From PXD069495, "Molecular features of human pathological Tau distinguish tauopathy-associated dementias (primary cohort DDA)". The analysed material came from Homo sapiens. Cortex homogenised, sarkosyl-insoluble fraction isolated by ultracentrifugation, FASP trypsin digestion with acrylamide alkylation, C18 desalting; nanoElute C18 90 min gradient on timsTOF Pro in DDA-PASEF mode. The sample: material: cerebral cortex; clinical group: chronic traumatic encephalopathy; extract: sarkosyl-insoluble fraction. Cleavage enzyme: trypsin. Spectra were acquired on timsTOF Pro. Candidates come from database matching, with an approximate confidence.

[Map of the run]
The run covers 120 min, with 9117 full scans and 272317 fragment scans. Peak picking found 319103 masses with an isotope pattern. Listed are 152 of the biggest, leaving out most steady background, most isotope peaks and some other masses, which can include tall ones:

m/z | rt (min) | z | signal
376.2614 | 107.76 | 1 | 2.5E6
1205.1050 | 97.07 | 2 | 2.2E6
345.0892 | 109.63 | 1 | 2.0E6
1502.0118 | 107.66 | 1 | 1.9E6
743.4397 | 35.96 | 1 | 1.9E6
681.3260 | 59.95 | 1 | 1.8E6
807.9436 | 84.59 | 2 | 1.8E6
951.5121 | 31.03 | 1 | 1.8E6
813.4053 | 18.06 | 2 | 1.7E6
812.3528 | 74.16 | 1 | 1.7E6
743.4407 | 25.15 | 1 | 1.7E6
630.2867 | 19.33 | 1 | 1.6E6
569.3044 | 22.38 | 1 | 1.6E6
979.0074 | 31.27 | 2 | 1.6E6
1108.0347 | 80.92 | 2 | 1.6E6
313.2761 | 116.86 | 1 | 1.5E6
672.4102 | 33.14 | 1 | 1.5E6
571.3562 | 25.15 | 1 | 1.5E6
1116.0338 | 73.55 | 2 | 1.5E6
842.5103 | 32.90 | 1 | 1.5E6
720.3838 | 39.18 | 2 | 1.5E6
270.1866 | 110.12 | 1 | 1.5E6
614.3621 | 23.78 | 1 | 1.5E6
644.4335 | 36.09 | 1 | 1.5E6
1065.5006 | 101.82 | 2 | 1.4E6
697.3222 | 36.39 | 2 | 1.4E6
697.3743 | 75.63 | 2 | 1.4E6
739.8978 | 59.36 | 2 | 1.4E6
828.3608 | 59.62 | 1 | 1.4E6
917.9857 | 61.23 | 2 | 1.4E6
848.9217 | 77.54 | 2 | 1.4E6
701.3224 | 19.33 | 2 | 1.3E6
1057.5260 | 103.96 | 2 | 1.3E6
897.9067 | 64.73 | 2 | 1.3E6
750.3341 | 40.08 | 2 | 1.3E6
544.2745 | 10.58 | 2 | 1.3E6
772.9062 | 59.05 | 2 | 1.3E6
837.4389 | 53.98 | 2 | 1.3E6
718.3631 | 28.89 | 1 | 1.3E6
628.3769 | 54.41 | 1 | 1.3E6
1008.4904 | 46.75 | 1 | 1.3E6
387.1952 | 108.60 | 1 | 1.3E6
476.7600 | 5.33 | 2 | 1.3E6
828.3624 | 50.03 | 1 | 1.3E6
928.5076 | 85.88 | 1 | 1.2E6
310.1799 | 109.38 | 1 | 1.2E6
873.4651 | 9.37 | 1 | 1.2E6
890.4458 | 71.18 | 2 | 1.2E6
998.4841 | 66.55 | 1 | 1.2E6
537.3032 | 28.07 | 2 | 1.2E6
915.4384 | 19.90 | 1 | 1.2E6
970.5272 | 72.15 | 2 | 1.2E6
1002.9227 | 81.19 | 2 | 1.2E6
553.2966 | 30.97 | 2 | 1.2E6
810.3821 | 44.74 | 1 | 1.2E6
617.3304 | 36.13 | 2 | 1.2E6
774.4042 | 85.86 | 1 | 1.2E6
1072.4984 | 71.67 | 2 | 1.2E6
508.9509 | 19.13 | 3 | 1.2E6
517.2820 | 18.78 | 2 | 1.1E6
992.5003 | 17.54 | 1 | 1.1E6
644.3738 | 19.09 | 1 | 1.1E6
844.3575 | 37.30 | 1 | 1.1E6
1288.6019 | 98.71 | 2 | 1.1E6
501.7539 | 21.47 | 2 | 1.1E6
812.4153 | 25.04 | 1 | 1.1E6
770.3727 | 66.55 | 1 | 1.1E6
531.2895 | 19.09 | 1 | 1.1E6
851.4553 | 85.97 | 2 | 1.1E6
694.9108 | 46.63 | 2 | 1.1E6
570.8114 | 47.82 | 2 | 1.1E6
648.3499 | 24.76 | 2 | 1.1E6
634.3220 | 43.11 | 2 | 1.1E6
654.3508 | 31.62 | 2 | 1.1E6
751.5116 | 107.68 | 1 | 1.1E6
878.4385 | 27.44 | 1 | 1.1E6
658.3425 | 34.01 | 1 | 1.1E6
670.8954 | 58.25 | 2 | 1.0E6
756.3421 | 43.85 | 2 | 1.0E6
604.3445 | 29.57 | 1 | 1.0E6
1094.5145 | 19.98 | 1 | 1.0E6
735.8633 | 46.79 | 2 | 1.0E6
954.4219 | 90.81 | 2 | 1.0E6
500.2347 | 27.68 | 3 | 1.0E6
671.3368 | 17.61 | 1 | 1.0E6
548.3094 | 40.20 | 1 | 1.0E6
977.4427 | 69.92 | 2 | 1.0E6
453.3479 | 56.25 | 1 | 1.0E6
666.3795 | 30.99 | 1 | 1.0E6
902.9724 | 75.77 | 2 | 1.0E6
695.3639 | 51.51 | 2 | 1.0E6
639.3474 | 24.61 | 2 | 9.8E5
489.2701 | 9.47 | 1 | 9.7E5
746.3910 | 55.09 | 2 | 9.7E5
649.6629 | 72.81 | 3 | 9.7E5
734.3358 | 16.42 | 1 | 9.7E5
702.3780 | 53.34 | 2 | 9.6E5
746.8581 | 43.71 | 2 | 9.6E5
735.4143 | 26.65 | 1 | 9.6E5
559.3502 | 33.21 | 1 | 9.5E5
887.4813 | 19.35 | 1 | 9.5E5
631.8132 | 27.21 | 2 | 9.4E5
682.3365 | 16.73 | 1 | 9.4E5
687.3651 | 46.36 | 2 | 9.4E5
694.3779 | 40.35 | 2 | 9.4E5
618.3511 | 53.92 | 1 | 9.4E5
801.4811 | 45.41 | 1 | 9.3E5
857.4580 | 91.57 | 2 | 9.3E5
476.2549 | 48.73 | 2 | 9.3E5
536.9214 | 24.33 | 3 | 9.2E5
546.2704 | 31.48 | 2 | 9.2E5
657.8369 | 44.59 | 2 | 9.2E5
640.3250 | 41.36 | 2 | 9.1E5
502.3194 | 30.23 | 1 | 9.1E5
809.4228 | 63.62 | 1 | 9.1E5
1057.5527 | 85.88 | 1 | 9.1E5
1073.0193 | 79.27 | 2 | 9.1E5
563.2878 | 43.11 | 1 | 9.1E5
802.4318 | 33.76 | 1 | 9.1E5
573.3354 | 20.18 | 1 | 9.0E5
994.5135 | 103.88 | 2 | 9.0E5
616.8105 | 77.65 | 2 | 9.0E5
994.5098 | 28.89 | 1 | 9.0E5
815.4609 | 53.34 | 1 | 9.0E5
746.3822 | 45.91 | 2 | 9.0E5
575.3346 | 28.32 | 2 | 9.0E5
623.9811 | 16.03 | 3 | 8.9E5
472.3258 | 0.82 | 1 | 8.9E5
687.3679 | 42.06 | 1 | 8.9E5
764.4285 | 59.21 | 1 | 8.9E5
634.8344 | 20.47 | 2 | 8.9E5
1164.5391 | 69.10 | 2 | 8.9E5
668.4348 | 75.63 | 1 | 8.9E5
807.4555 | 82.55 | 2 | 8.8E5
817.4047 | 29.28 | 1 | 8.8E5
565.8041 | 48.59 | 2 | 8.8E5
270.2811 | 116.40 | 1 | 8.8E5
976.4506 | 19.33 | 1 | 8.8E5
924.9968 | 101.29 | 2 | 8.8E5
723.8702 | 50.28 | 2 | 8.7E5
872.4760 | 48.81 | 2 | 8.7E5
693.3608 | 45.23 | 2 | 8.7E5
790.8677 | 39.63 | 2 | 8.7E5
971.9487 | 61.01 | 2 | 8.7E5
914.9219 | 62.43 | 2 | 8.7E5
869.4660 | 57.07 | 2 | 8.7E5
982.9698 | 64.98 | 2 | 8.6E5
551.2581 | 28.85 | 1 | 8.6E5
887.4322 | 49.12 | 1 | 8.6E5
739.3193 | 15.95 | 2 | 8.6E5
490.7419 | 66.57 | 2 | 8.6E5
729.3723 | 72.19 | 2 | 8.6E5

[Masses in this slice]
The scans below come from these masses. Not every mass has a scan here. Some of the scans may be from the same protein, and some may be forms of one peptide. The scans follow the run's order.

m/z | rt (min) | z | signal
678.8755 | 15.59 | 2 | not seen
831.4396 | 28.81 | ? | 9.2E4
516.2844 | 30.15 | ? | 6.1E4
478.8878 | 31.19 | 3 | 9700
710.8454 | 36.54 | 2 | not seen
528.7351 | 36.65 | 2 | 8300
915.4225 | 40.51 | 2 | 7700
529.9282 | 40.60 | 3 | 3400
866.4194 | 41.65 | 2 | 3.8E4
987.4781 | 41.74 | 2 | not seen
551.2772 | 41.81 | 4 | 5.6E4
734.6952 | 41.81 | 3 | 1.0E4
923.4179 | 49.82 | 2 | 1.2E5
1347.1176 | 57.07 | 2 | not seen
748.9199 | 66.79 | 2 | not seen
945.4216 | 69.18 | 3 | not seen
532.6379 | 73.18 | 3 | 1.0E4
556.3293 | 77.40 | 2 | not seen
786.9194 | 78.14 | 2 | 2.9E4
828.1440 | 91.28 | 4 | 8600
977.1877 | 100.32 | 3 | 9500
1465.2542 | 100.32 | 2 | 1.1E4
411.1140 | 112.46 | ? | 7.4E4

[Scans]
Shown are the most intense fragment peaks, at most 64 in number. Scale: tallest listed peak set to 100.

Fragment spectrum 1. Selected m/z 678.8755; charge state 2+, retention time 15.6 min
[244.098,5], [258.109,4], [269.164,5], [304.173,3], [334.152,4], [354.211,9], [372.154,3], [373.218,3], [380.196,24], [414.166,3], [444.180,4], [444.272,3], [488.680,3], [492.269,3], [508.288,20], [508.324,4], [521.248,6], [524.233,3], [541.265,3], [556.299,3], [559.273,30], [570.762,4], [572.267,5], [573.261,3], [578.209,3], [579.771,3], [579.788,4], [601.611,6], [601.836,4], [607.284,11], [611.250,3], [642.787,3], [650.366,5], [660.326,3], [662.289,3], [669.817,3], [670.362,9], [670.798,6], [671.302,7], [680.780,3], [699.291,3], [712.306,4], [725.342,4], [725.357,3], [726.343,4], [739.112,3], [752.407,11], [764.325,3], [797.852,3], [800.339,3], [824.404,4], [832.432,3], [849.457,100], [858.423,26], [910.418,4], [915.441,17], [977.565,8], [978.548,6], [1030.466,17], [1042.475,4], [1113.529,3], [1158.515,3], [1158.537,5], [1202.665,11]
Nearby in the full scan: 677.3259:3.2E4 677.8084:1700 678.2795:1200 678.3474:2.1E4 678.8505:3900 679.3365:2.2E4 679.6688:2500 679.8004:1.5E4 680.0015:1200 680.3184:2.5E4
Best candidate: HIEKLFTANQR (50%)
Source protein: Centromere-associated protein E (CENPE, Q02224), if the peptide is right
Annotated peaks:
- y_7, 849.457
- y_8 +K, 977.565
- b_3 +HIE, 380.196
- b_4 +K, 508.288
- y_5-NH3, 572.267
- y_7-NH3, 832.432
- y_10-NH3, 1202.665
- y_10-NH3++, 601.836
- precursor-NH3++, 670.362

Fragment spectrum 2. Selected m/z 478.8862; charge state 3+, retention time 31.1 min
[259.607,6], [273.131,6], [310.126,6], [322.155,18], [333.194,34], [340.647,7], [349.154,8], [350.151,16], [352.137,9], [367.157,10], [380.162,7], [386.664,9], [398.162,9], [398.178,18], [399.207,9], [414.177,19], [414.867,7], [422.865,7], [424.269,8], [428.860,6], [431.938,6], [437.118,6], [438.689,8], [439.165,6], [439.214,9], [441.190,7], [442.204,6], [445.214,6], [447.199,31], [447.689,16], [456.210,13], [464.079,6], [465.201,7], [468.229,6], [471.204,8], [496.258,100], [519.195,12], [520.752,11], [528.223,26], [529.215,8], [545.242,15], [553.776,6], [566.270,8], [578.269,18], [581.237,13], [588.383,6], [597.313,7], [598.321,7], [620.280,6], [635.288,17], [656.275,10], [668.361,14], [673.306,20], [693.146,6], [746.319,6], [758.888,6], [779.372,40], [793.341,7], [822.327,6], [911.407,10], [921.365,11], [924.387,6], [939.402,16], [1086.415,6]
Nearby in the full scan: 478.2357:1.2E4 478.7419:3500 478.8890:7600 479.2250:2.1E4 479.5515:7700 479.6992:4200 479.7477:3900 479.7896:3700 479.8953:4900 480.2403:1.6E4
Best candidate: FEHGGQDS(-h2o)VYWK (45%); or FEHGGQD(-h2o)SVYWK (40%)
Source protein: F-box only protein 2 (FBXO2, Q9UK22)
Annotated peaks, taking the likeliest candidate:
- y_2 +WK, 333.194
- y_3 +Y, 496.258
- y_6 +DS(-h2o)V, 779.372
- b_3 +FEH, 414.177
- b_4 +G, 471.204
- b_5 +G, 528.223
- b_6 +Q, 656.275
- b_9 +DS(-h2o)V, 939.402
- y_7-H2O++, 445.214
- y_11-H2O++, 635.288
- b_8-H2O, 822.327
- a_9, 911.407

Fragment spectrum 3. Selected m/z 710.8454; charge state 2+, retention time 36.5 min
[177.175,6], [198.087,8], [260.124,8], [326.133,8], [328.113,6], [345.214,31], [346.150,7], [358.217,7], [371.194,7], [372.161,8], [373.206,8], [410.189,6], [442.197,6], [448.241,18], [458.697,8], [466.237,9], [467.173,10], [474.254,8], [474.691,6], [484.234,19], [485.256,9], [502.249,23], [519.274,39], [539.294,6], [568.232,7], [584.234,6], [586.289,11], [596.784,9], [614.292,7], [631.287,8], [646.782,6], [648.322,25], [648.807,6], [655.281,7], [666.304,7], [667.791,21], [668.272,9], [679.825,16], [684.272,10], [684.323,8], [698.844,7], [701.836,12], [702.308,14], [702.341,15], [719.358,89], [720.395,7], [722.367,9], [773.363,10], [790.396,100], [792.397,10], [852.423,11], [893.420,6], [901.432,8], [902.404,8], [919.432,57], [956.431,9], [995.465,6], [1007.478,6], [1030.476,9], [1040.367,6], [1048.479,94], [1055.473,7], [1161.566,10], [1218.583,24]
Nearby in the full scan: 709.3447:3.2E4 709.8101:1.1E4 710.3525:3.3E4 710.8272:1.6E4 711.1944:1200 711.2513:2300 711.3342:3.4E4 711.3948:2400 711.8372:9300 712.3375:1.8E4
Best candidate: TTGLEEAAEAETAK (99%)
Source protein: SRSF protein kinase 2 (SRPK2, P78362)
Annotated peaks:
- y_4, 448.241
- y_5 +A, 519.274
- y_6 +E, 648.322
- y_7 +A, 719.358
- y_8 +A, 790.396
- y_9 +E, 919.432
- y_10 +E, 1048.479
- y_11 +L, 1161.566
- y_12 +G, 1218.583
- b_3 +TTG, 260.124
- b_4 +L, 373.206
- b_5 +E, 502.249
- b_6 +E, 631.287
- b_7 +A, 702.341
- b_8 +A, 773.363
- b_9 +E, 902.404
- y_9-H2O, 901.432
- y_10-H2O, 1030.476
- b_5-H2O, 484.234
- b_7-H2O, 684.323
- a_4, 345.214
- a_5, 474.254
- precursor-H2O++, 701.836

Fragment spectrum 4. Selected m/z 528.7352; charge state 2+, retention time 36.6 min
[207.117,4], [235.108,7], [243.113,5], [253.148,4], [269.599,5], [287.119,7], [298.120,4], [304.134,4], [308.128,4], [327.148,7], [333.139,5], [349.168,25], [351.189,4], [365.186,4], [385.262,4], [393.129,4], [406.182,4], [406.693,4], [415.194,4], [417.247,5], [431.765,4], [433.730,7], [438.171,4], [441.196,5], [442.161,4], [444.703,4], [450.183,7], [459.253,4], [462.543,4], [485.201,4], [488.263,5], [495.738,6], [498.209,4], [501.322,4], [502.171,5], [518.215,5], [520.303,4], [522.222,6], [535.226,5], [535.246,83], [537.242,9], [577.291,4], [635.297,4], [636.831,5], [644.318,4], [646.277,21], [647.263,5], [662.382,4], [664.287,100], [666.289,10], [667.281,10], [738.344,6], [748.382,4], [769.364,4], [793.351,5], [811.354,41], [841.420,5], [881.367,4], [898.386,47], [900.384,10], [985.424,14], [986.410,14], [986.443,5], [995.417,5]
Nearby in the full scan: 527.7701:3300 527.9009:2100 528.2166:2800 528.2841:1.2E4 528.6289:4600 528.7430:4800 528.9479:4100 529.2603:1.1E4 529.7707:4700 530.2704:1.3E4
Best candidate: ASSFEWC(pam)R (99%)
Source protein: F-box only protein 2 (FBXO2, Q9UK22)
Annotated peaks:
- y_2 +C(pam)R, 349.168
- y_3 +W, 535.246
- y_4 +E, 664.287
- y_5 +F, 811.354
- y_5++, 406.182
- y_6 +S, 898.386
- y_7 +S, 985.424
- b_5, 522.222
- y_3-NH3, 518.215
- y_4-H2O, 646.277
- y_4-NH3, 647.263
- y_5-H2O, 793.351
- y_6-NH3, 881.367
- internal SF, 235.108

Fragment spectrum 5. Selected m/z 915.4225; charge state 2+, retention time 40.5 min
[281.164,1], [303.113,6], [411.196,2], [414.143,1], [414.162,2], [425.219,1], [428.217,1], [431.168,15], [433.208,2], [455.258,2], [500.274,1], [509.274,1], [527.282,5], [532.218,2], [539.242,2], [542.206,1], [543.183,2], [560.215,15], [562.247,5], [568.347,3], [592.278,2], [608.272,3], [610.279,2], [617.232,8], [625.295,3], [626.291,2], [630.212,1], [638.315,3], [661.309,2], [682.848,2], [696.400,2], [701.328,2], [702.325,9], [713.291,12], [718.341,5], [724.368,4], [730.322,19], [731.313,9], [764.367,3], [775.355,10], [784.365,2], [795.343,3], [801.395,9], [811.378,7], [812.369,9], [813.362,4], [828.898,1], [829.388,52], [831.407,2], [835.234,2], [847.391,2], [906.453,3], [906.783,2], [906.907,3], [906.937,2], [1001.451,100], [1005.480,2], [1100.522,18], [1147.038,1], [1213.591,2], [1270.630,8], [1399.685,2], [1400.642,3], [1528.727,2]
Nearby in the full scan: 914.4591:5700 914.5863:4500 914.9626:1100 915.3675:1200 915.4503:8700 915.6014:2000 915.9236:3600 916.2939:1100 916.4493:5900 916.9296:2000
Best candidate: C(pam)QQEGLVPEGGVEEER (99%)
Source protein: F-box only protein 2 (FBXO2, Q9UK22)
Annotated peaks:
- y_3 +EER, 433.208
- y_4 +E, 562.247
- y_5 +V, 661.309
- y_6 +G, 718.341
- y_7 +G, 775.355
- y_9 +PE, 1001.451
- y_10 +V, 1100.522
- y_11 +L, 1213.591
- y_12 +G, 1270.630
- y_13 +E, 1399.685
- y_14++ +Q, 764.367
- b_2 +C(pam)Q, 303.113
- b_3 +Q, 431.168
- b_4 +E, 560.215
- b_5 +G, 617.232
- b_6 +L, 730.322
- b_7 +V, 829.388
- b_3-NH3, 414.143
- b_4-H2O, 542.206
- b_4-NH3, 543.183
- b_6-NH3, 713.291
- b_7-H2O, 811.378
- b_7-NH3, 812.369
- a_4, 532.218
- a_6, 702.325
- a_7, 801.395
- precursor-NH3++, 906.907
- internal QEGL, 428.217

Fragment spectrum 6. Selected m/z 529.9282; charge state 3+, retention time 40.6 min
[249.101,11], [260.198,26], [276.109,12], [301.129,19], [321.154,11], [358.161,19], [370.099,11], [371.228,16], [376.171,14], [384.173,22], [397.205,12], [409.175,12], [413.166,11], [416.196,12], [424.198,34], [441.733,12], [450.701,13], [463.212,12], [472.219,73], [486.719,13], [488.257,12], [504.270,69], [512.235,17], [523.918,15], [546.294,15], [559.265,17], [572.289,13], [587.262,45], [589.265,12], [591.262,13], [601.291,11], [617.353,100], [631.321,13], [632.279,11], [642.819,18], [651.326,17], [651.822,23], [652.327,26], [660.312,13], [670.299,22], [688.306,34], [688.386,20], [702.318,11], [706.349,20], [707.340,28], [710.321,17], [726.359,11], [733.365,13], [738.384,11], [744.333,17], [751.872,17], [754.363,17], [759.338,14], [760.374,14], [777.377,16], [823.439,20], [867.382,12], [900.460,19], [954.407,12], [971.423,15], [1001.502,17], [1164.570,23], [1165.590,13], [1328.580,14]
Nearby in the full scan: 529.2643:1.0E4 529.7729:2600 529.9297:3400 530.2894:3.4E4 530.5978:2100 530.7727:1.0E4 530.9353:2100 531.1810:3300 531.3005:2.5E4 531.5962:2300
Best candidate: SAQHYTET(-h2o)ALDEIK (75%); or SAQHYTE(-h2o)TALDEIK (10%)
Source protein: SRSF protein kinase 2 (SRPK2, P78362)
Annotated peaks, taking the likeliest candidate:
- y_2 +IK, 260.198
- y_4 +DE, 504.270
- y_5 +L, 617.353
- y_6 +A, 688.386
- y_8 +ET(-h2o), 900.460
- y_9 +T, 1001.502
- y_10 +Y, 1164.570
- y_11++ +H, 651.326
- b_4, 424.198
- b_5 +Y, 587.262
- b_6 +T, 688.306
- b_7++ +E, 409.175
- b_8++ +T(-h2o), 450.701
- b_9 +A, 971.423
- b_12 +LDE, 1328.580
- y_3-H2O, 371.228
- y_8-H2O++, 441.733
- y_11-NH3++, 642.819
- y_12-H2O++, 706.349
- b_6-H2O, 670.299
- b_9-NH3, 954.407
- b_11-H2O++, 591.262
- a_5, 559.265
- a_6, 660.312
- precursor-H2O+++, 523.918
- internal HY, 301.129
- internal LDE, 358.161
- y_11++ iso1, 651.822
- y_11++ iso2, 652.327

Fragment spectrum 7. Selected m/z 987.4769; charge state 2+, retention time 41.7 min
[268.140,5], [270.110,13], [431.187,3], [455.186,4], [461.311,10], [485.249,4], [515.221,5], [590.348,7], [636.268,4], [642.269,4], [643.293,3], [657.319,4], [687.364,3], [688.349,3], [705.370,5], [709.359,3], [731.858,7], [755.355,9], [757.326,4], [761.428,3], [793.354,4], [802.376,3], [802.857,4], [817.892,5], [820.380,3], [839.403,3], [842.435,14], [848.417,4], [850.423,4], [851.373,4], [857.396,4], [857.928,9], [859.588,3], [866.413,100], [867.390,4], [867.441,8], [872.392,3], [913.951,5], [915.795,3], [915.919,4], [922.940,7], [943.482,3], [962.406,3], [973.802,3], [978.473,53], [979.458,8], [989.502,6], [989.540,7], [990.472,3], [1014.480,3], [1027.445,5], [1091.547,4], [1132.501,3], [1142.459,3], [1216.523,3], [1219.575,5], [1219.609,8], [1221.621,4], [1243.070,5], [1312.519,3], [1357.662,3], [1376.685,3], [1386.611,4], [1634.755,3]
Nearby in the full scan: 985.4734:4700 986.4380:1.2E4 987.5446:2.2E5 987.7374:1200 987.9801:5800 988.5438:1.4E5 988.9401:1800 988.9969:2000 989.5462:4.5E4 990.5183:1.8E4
Best candidate: ELPGDSGVEFTHDESVKK (99%)
Source protein: F-box only protein 2 (FBXO2, Q9UK22)
Annotated peaks:
- y_4, 461.311
- y_5 +E, 590.348
- y_6 +D, 705.370
- y_7 +H, 842.435
- y_8 +T, 943.482
- y_10 +EF, 1219.609
- y_12++ +GV, 688.349
- y_13++ +S, 731.858
- y_15 +GD, 1634.755
- y_15++, 817.892
- y_16++ +P, 866.413
- y_17++ +L, 922.940
- b_8, 755.355
- b_11 +EFT, 1132.501
- b_14++ +HDE, 757.326
- y_6-H2O, 687.364
- y_12-H2O, 1357.662
- y_16-H2O++, 857.396
- y_17-H2O++, 913.951
- precursor-H2O++, 978.473
- internal PGD, 270.110
- internal EFTH, 515.221

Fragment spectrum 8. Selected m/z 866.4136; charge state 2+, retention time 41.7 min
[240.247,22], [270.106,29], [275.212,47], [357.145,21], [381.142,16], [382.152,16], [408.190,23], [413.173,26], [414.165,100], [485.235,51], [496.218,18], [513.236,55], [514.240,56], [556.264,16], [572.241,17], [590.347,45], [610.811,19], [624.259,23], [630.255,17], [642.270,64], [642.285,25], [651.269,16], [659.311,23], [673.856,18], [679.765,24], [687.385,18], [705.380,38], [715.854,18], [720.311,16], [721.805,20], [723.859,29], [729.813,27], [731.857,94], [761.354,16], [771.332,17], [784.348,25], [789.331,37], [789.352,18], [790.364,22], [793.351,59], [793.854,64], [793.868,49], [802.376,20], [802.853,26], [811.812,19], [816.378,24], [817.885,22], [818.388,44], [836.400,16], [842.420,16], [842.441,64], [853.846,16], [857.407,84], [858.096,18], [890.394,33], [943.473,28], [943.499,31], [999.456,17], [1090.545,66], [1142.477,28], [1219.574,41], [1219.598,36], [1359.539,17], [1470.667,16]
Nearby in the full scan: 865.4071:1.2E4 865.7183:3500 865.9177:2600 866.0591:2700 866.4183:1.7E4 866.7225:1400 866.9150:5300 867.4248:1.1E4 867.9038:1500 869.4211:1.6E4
Relative to scan 7, the neutral mass is about 242.13 Da lighter. The peaks in common include that scan's y_5, y_6, y_7, y_8, y_10, y_13++ and y_15++. Shifted by that mass: that scan's b_8 to 513.236 (b_6 here), b_11 to 890.394 (b_9 here).
Best candidate: PGDSGVEFTHDESVKK (99%)
Source protein: F-box only protein 2 (FBXO2, Q9UK22)
Annotated peaks:
- y_2 +KK, 275.212
- y_5 +ESV, 590.347
- y_6 +D, 705.380
- y_7 +H, 842.441
- y_8 +T, 943.473
- y_9 +F, 1090.545
- y_10 +E, 1219.598
- y_13++ +SGV, 731.857
- y_15++ +GD, 817.885
- b_3 +PGD, 270.106
- b_4 +S, 357.145
- b_5 +G, 414.165
- b_6 +V, 513.236
- b_7 +E, 642.270
- b_8 +F, 789.331
- b_9 +T, 890.394
- b_11 +HD, 1142.477
- b_13++ +ES, 679.765
- b_15++ +VK, 793.351
- b_7-H2O, 624.259
- b_8-H2O, 771.332
- b_14-H2O++, 720.311
- b_15-H2O++, 784.348
- a_6, 485.235
- precursor-H2O++, 857.407
- b_15++ iso1, 793.854

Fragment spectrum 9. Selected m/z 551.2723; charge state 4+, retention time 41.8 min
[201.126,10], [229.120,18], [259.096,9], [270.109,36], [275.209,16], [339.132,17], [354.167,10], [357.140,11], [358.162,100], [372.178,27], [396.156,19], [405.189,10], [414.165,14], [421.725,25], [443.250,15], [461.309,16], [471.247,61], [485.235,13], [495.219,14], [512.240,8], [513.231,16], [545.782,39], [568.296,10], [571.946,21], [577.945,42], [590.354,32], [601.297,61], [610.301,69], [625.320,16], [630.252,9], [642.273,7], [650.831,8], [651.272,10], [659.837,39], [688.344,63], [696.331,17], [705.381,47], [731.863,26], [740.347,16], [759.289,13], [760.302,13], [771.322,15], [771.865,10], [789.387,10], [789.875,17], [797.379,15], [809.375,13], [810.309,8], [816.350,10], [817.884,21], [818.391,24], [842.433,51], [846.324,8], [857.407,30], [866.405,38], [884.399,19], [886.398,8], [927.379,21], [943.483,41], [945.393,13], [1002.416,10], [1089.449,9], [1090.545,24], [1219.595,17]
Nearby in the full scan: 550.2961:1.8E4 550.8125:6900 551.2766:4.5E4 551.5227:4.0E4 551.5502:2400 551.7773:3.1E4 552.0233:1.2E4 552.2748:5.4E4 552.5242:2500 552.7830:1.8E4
Relative to scan 7, this peptide measures about 228.12 Da heavier. Recurring here: scan 7's y_6, y_7, y_8, y_10, y_12++, y_13++, y_15++ and y_16++.
Best candidate: VEELPGDSGVEFTHDESVKK (99%)
Source protein: F-box only protein 2 (FBXO2, Q9UK22)
Annotated peaks:
- y_2 +KK, 275.209
- y_4 +SV, 461.309
- y_5 +E, 590.354
- y_6 +D, 705.381
- y_7 +H, 842.433
- y_7++, 421.725
- y_8 +T, 943.483
- y_9 +F, 1090.545
- y_9++, 545.782
- y_10 +E, 1219.595
- y_10++, 610.301
- y_11++ +V, 659.837
- y_12++ +G, 688.344
- y_13++ +S, 731.863
- y_14++ +D, 789.387
- y_15++ +G, 817.884
- y_16++ +P, 866.405
- y_16+++, 577.945
- b_2 +VE, 229.120
- b_3 +E, 358.162
- b_4 +L, 471.247
- b_5 +P, 568.296
- b_6 +G, 625.320
- b_7 +D, 740.347
- b_9 +SG, 884.399
- y_10-H2O++, 601.297
- y_11-H2O++, 650.831
- y_16-H2O++, 857.407
- b_8-H2O, 809.375
- a_2, 201.126
- a_4, 443.250
- internal PGD, 270.109
- internal EEL-H2O, 354.167
- internal PGDS, 357.140
- internal EEL, 372.178
- internal PGDSG, 414.165
- internal PGDSGV, 513.231
- y_15++ iso1, 818.391

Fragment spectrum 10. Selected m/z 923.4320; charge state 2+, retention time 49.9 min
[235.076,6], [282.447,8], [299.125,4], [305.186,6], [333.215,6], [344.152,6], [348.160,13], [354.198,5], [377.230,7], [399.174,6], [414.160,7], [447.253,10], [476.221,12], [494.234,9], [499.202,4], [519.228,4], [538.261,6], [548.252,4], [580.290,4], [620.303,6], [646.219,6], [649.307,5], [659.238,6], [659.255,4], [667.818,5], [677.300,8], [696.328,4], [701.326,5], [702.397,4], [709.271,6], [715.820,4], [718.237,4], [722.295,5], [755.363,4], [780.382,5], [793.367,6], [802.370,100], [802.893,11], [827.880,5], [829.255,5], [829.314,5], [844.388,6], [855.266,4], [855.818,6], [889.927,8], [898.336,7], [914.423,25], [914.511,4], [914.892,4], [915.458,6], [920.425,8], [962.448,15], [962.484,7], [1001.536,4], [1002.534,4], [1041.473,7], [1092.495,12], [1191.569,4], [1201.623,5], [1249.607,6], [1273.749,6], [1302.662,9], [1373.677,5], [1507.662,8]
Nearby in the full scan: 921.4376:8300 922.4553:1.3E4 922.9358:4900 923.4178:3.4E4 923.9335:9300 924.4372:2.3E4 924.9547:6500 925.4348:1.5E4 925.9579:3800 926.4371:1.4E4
Against scan 7, the neutral mass is about 128.09 Da lighter. The peaks in common include that scan's b_8. Moved by the same mass, divided by the ion's charge: that scan's y_4 to 333.215 (y_3 here), y_13++ to 667.818 (y_12++ here), y_16++ to 802.370 (y_15++ here).
Best candidate: ELPGDSGVEFTHDESVK (75%)
Source protein: F-box only protein 2 (FBXO2, Q9UK22), if the peptide is right
Annotated peaks:
- y_3 +SVK, 333.215
- y_12++, 667.818
- y_15++ +PGD, 802.370
- b_8, 755.363
- y_15-H2O++, 793.367
- precursor-H2O++, 914.423

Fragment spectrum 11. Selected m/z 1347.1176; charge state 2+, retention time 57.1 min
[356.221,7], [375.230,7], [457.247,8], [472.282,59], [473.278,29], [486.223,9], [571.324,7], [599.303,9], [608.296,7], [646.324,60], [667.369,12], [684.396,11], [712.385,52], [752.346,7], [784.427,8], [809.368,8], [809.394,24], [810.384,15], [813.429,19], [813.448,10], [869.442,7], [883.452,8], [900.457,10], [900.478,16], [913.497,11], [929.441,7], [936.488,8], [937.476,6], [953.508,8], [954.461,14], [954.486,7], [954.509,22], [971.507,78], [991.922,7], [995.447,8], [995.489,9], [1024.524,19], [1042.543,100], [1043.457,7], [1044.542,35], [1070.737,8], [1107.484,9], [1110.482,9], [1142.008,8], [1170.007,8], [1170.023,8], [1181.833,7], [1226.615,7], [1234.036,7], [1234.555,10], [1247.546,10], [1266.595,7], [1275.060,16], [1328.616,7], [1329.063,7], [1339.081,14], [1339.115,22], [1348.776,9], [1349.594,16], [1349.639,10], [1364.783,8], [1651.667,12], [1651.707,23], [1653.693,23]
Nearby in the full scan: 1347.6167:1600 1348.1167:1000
Best candidate: IIEENITSAAPSNDQDGEYC(pam)PEVK (99%)
Source protein: SRSF protein kinase 2 (SRPK2, P78362)
Annotated peaks:
- y_3 +EVK, 375.230
- y_4 +P, 472.282
- y_5 +C(pam), 646.324
- y_6 +Y, 809.394
- y_8 +GE, 995.447
- y_9 +D, 1110.482
- y_14, 1651.707
- y_22++, 1234.036
- b_3 +IIE, 356.221
- b_5 +EN, 599.303
- b_6 +I, 712.385
- b_7 +T, 813.429
- b_8 +S, 900.457
- b_9 +A, 971.507
- b_10 +A, 1042.543
- b_12 +PS, 1226.615
- b_8-NH3, 883.452
- b_9-H2O, 953.508
- b_9-NH3, 954.486
- b_10-H2O, 1024.524
- a_6, 684.396
- internal IEEN, 486.223

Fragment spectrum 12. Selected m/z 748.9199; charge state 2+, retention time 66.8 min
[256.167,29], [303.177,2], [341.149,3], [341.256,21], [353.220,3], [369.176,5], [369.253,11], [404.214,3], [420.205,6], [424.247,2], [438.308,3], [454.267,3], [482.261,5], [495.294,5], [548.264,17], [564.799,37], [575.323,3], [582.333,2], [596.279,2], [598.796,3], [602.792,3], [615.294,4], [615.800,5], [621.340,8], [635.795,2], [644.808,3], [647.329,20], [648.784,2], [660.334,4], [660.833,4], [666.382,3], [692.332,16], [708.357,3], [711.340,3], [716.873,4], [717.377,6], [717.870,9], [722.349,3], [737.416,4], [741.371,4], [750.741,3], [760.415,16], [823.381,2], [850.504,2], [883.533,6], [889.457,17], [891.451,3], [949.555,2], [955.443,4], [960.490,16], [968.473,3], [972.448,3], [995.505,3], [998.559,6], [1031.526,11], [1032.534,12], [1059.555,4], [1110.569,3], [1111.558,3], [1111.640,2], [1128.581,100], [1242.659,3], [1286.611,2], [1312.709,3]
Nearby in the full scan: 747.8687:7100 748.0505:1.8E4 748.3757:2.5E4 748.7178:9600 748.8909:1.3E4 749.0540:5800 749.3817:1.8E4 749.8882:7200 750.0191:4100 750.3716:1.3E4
Best candidate: LAALPAAELVQAC(pam)R (99%)
Source protein: F-box only protein 2 (FBXO2, Q9UK22)
Annotated peaks:
- y_3 +AC(pam)R, 420.205
- y_4 +Q, 548.264
- y_5 +V, 647.329
- y_6 +L, 760.415
- y_7 +E, 889.457
- y_8 +A, 960.490
- y_9 +A, 1031.526
- y_10 +P, 1128.581
- y_10++, 564.799
- y_11++ +L, 621.340
- y_12 +A, 1312.709
- b_3 +LAA, 256.167
- b_4 +L, 369.253
- b_8, 737.416
- b_9 +L, 850.504
- b_10 +V, 949.555
- y_10-H2O, 1110.569
- y_10-NH3, 1111.558
- a_4, 341.256
- internal AALP, 353.220
- internal PAAE, 369.176
- internal PAAEL, 482.261
- y_9 iso1, 1032.534

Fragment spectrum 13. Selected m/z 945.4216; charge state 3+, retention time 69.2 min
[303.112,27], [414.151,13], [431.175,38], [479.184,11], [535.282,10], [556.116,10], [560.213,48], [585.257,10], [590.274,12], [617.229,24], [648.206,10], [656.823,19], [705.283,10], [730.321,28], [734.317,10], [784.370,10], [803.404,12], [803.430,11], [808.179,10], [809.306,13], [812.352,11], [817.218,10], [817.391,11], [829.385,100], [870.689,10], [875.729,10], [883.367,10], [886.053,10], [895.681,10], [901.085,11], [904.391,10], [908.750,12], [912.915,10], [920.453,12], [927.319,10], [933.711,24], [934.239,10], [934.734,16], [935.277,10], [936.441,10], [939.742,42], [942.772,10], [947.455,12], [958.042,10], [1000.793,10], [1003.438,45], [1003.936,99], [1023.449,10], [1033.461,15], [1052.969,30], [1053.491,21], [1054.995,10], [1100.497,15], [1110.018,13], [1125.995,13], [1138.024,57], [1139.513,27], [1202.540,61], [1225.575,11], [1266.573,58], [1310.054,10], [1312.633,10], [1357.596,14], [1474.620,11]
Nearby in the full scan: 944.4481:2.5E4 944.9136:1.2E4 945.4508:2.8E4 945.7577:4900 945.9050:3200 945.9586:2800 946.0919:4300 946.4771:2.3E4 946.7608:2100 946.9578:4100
Against scan 5, this peptide measures about 1004.41 Da heavier. Recurring here: scan 5's b_2, b_3, b_4, b_5, b_6 and b_7. Shifted by that mass, divided by the ion's charge: scan 5's y_14++ to 1266.573 (y_21++ here).
Best candidate: C(pam)QQEGLVPEGGVEEERDHWQQFY (90%)
Source protein: F-box only protein 2 (FBXO2, Q9UK22)
Annotated peaks:
- y_4, 585.257
- y_7 +DHW, 1023.449
- y_8++ +R, 590.274
- y_16++, 1003.438
- y_17++ +V, 1052.969
- y_19++ +GL, 1138.024
- y_20++ +E, 1202.540
- y_21++ +Q, 1266.573
- b_2 +C(pam)Q, 303.112
- b_3 +Q, 431.175
- b_4 +E, 560.213
- b_5 +G, 617.229
- b_6 +L, 730.321
- b_7 +V, 829.385
- y_18-H2O++, 1100.497
- b_3-NH3, 414.151
- b_7-NH3, 812.352
- precursor-NH3+++, 939.742
- y_16++ iso1, 1003.936

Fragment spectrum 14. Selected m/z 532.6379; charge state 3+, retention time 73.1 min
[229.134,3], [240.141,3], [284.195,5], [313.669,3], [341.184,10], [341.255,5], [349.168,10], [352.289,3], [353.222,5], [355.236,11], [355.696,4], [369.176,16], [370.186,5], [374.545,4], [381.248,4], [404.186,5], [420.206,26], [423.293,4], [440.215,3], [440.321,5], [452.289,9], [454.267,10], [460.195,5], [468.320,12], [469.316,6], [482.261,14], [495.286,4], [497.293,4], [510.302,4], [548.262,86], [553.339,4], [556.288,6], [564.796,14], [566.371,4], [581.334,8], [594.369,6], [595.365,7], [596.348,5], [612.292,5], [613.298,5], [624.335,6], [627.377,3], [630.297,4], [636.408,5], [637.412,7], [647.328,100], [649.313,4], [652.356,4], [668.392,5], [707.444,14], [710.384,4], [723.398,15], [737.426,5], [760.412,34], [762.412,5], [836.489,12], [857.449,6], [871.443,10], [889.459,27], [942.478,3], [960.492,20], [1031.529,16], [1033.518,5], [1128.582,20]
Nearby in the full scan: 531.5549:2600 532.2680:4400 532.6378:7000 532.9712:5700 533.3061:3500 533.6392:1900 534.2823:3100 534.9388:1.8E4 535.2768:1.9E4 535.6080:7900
Against scan 12, the neutral mass is about 99.07 Da heavier. The peaks in common include scan 12's y_4, y_5, y_6, y_7, y_8, y_9, y_10 and y_10++. Shifted by that mass: scan 12's b_3 to 355.236 (b_4 here), b_4 to 468.320 (b_5 here), b_8 to 836.489 (b_9 here).
Best candidate: VLAALPAAELVQAC(pam)R (99%)
Source protein: F-box only protein 2 (FBXO2, Q9UK22)
Annotated peaks:
- y_2 +C(pam)R, 349.168
- y_3 +A, 420.206
- y_4 +Q, 548.262
- y_5 +V, 647.328
- y_6 +L, 760.412
- y_7 +E, 889.459
- y_8 +A, 960.492
- y_9 +A, 1031.529
- y_10 +P, 1128.582
- y_10++, 564.796
- b_3 +VLA, 284.195
- b_4 +A, 355.236
- b_5 +L, 468.320
- b_7 +PA, 636.408
- b_8 +A, 707.444
- b_9 +E, 836.489
- y_5-NH3, 630.297
- y_7-H2O, 871.443
- y_8-H2O, 942.478
- y_10-NH3++, 556.288
- a_5, 440.321
- internal PAAE, 369.176
- internal PAAEL, 482.261
- internal PAAELV, 581.334

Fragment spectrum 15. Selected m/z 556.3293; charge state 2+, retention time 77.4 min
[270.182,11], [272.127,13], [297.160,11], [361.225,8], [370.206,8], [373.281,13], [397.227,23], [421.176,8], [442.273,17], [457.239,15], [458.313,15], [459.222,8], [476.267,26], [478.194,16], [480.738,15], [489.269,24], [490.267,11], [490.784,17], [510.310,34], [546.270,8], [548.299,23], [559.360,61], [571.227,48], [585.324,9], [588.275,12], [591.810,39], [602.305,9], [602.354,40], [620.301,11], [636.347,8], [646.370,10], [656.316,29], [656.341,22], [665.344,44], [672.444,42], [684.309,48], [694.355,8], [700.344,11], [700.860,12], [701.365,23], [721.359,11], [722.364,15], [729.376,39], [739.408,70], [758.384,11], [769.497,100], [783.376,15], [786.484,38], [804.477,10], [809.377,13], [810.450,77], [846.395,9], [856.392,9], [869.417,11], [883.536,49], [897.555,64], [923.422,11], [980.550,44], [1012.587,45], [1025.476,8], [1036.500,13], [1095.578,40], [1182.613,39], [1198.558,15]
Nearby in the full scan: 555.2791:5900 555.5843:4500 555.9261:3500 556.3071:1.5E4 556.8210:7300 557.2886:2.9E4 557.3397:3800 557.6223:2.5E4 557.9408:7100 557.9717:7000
Best candidate: VDGAPLWLLK (99%)
Source protein: F-box only protein 2 (FBXO2, Q9UK22)
Annotated peaks:
- y_3 +LLK, 373.281
- y_4 +W, 559.360
- y_5 +L, 672.444
- y_6 +P, 769.497
- y_8 +GA, 897.555
- y_9 +D, 1012.587
- b_3 +VDG, 272.127
- internal PLW, 397.227
- internal PLWL, 510.310

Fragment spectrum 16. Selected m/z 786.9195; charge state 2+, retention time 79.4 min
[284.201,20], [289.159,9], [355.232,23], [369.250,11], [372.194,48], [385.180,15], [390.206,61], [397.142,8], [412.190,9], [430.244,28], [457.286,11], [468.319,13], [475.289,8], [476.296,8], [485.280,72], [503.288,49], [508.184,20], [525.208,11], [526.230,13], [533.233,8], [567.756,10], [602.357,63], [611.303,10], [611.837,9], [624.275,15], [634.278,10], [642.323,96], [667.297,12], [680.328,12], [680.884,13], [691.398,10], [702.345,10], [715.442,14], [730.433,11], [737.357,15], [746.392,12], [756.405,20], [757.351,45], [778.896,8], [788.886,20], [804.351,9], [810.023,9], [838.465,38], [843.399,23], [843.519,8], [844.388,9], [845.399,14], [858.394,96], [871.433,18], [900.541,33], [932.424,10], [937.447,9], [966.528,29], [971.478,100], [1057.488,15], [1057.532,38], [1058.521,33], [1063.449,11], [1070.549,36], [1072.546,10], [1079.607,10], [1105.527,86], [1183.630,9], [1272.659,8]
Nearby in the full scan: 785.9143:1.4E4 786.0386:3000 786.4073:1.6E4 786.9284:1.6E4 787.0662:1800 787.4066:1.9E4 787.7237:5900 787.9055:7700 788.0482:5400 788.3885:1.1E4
Best candidate: VLAALPAAELVQAC(triox)R (40%)
Source protein: F-box only protein 2 (FBXO2, Q9UK22), if the peptide is right
Annotated peaks:
- y_4, 525.208
- y_5 +V, 624.275
- y_6 +L, 737.357
- y_8 +AE, 937.447
- y_10 +PA, 1105.527
- b_4, 355.232
- b_5 +L, 468.319
- y_4-NH3, 508.184

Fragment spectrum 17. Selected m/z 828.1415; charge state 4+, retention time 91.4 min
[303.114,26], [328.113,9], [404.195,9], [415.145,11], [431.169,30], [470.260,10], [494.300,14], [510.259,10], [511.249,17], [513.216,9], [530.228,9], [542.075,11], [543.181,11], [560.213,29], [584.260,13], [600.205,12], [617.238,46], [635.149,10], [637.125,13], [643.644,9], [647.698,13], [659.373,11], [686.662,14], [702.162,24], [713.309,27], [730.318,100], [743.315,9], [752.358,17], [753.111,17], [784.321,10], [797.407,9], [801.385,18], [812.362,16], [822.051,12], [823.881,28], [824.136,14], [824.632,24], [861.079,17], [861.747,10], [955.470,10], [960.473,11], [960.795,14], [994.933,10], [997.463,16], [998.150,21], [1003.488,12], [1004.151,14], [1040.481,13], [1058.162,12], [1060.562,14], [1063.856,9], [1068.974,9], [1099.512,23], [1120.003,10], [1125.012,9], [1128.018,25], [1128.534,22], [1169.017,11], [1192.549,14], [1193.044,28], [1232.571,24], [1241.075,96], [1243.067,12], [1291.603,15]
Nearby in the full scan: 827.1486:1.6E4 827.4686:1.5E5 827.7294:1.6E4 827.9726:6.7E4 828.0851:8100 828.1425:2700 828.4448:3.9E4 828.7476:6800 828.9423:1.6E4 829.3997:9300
Compared with scan 13, the neutral mass is about 475.29 Da heavier. The peaks in common include scan 13's b_2, b_3, b_4, b_5 and b_6. Moved by the same mass, divided by the ion's charge: scan 13's y_4 to 1060.562 (y_8 here), y_16++ to 1241.075 (y_20++ here).
Best candidate: C(pam)QQEGLVPEGGVEEERDHWQQFYFLSK (90%)
Source protein: F-box only protein 2 (FBXO2, Q9UK22)
Annotated peaks:
- y_4, 494.300
- y_8, 1060.562
- y_17++, 1099.512
- y_18++ +G, 1128.018
- y_18+++, 752.358
- y_19++ +E, 1192.549
- y_20++ +P, 1241.075
- y_24+++, 960.473
- b_2 +C(pam)Q, 303.114
- b_3 +Q, 431.169
- b_4 +E, 560.213
- b_5 +G, 617.238
- b_6 +L, 730.318
- y_20-NH3++, 1232.571
- b_4-NH3, 543.181
- b_5-NH3, 600.205
- b_7-NH3, 812.362
- precursor-NH3++++, 823.881
- internal QQF, 404.195
- precursor-NH3++++ iso1, 824.136
- y_19++ iso1, 1193.044

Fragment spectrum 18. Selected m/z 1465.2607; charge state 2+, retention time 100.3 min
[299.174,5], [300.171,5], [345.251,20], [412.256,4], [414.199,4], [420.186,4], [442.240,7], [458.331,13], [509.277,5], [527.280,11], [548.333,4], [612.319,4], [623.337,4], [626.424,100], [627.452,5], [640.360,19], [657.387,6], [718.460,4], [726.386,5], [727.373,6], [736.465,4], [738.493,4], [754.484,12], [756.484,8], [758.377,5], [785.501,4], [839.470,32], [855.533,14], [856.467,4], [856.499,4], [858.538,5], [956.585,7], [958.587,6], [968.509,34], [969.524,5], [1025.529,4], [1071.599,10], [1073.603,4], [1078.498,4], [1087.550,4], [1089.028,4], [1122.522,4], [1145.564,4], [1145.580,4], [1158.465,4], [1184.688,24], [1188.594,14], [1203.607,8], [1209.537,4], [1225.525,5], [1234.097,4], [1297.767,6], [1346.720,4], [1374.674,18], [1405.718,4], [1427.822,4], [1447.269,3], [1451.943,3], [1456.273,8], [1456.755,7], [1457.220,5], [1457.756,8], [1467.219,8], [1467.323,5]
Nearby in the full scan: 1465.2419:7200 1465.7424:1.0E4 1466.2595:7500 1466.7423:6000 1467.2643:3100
Best candidate: AQVIDLQAEGYWEELLDTTQPAIVVK (99%)
Source protein: F-box only protein 2 (FBXO2, Q9UK22)
Annotated peaks:
- y_3 +VVK, 345.251
- y_4 +I, 458.331
- y_6 +PA, 626.424
- y_7 +Q, 754.484
- y_8 +T, 855.533
- y_9 +T, 956.585
- y_10 +D, 1071.599
- y_11 +L, 1184.688
- y_12 +L, 1297.767
- y_20++, 1145.580
- b_3 +AQV, 299.174
- b_4 +I, 412.256
- b_5 +D, 527.280
- b_6 +L, 640.360
- b_8 +QA, 839.470
- b_9 +E, 968.509
- b_10 +G, 1025.529
- b_11 +Y, 1188.594
- b_12 +W, 1374.674
- b_5-H2O, 509.277
- b_6-NH3, 623.337
- precursor-H2O++, 1456.273
- precursor-NH3++, 1456.755

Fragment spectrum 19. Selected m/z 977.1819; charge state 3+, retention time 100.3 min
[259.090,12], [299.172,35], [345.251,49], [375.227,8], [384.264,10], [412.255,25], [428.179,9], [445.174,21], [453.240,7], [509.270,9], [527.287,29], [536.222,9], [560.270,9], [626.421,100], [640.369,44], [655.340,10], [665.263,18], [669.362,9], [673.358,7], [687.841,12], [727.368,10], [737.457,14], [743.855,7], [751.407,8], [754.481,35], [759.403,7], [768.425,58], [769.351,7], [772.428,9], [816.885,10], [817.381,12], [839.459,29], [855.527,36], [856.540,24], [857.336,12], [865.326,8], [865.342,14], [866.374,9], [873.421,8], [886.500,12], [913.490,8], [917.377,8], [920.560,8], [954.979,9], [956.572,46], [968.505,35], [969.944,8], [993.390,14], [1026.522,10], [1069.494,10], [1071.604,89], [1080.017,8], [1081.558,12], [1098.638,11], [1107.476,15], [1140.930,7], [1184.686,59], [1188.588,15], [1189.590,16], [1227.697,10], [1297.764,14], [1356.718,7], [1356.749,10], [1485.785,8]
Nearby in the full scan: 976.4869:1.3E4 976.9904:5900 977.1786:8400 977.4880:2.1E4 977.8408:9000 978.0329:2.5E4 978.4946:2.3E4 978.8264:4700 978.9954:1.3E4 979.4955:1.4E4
The same neutral mass as scan 18, in a different charge state and at about the same time. Recurring here: that scan's y_3, y_6, y_7, y_8, y_9, y_10, y_11 and y_12.
Best candidate: AQVIDLQAEGYWEELLDTTQPAIVVK (99%)
Source protein: F-box only protein 2 (FBXO2, Q9UK22)
Annotated peaks:
- y_3 +VVK, 345.251
- y_6 +PAI, 626.421
- y_7 +Q, 754.481
- y_8 +T, 855.527
- y_9 +T, 956.572
- y_10 +D, 1071.604
- y_11 +L, 1184.686
- y_12 +L, 1297.764
- y_19++, 1081.558
- b_3 +AQV, 299.172
- b_4 +I, 412.255
- b_5 +D, 527.287
- b_6 +L, 640.369
- b_7 +Q, 768.425
- b_8 +A, 839.459
- b_9 +E, 968.505
- b_11 +GY, 1188.588
- y_7-NH3, 737.457
- y_24-H2O++, 1356.718
- b_5-H2O, 509.270
- b_7-NH3, 751.407
- internal EE, 259.090
- internal WEE, 445.174
- b_11 iso1, 1189.590

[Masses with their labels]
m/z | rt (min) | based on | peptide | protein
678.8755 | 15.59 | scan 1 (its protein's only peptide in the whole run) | HIEKLFTANQR (only a guess) | CENPE, if the peptide is right (rests on one peptide)
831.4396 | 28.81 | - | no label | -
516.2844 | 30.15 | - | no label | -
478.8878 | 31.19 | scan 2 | FEHGGQDS(-h2o)VYWK (site uncertain) | FBXO2
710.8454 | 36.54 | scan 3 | TTGLEEAAEAETAK | SRPK2
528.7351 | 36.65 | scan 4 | ASSFEWC(pam)R | FBXO2
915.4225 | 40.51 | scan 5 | C(pam)QQEGLVPEGGVEEER | FBXO2
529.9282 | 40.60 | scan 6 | SAQHYTET(-h2o)ALDEIK (site uncertain) | SRPK2
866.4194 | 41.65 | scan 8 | PGDSGVEFTHDESVKK | FBXO2
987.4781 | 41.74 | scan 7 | ELPGDSGVEFTHDESVKK | FBXO2
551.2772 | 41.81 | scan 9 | VEELPGDSGVEFTHDESVKK | FBXO2
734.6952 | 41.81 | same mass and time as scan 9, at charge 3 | VEELPGDSGVEFTHDESVKK | FBXO2
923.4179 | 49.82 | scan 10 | ELPGDSGVEFTHDESVK (uncertain) | FBXO2, if the peptide is right
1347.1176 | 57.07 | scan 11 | IIEENITSAAPSNDQDGEYC(pam)PEVK | SRPK2
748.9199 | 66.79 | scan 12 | LAALPAAELVQAC(pam)R | FBXO2
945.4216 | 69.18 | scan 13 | C(pam)QQEGLVPEGGVEEERDHWQQFY | FBXO2
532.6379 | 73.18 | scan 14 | VLAALPAAELVQAC(pam)R | FBXO2
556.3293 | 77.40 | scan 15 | VDGAPLWLLK | FBXO2
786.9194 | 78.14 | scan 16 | VLAALPAAELVQAC(triox)R (only a guess) | FBXO2, if the peptide is right
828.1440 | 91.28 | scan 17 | C(pam)QQEGLVPEGGVEEERDHWQQFYFLSK | FBXO2
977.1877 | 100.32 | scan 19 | AQVIDLQAEGYWEELLDTTQPAIVVK | FBXO2
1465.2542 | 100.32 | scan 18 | AQVIDLQAEGYWEELLDTTQPAIVVK | FBXO2
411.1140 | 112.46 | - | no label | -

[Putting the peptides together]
- Scans 2, 4, 5, 7, 8, 9, 12, 13, 14, 15, 17, 18 and 19: 12 peptides of F-box only protein 2 (FBXO2, Q9UK22). These scans cover residues 58-72, 82-118, 148-167, 170-177, 179-204 and 269-280 of its 296 residues. Scans 10 and 16 may belong here too.
- Scans 3, 6 and 11: 3 peptides of SRSF protein kinase 2 (SRPK2, P78362). These scans cover residues 114-127, 301-324 and 327-340 of its 688 residues.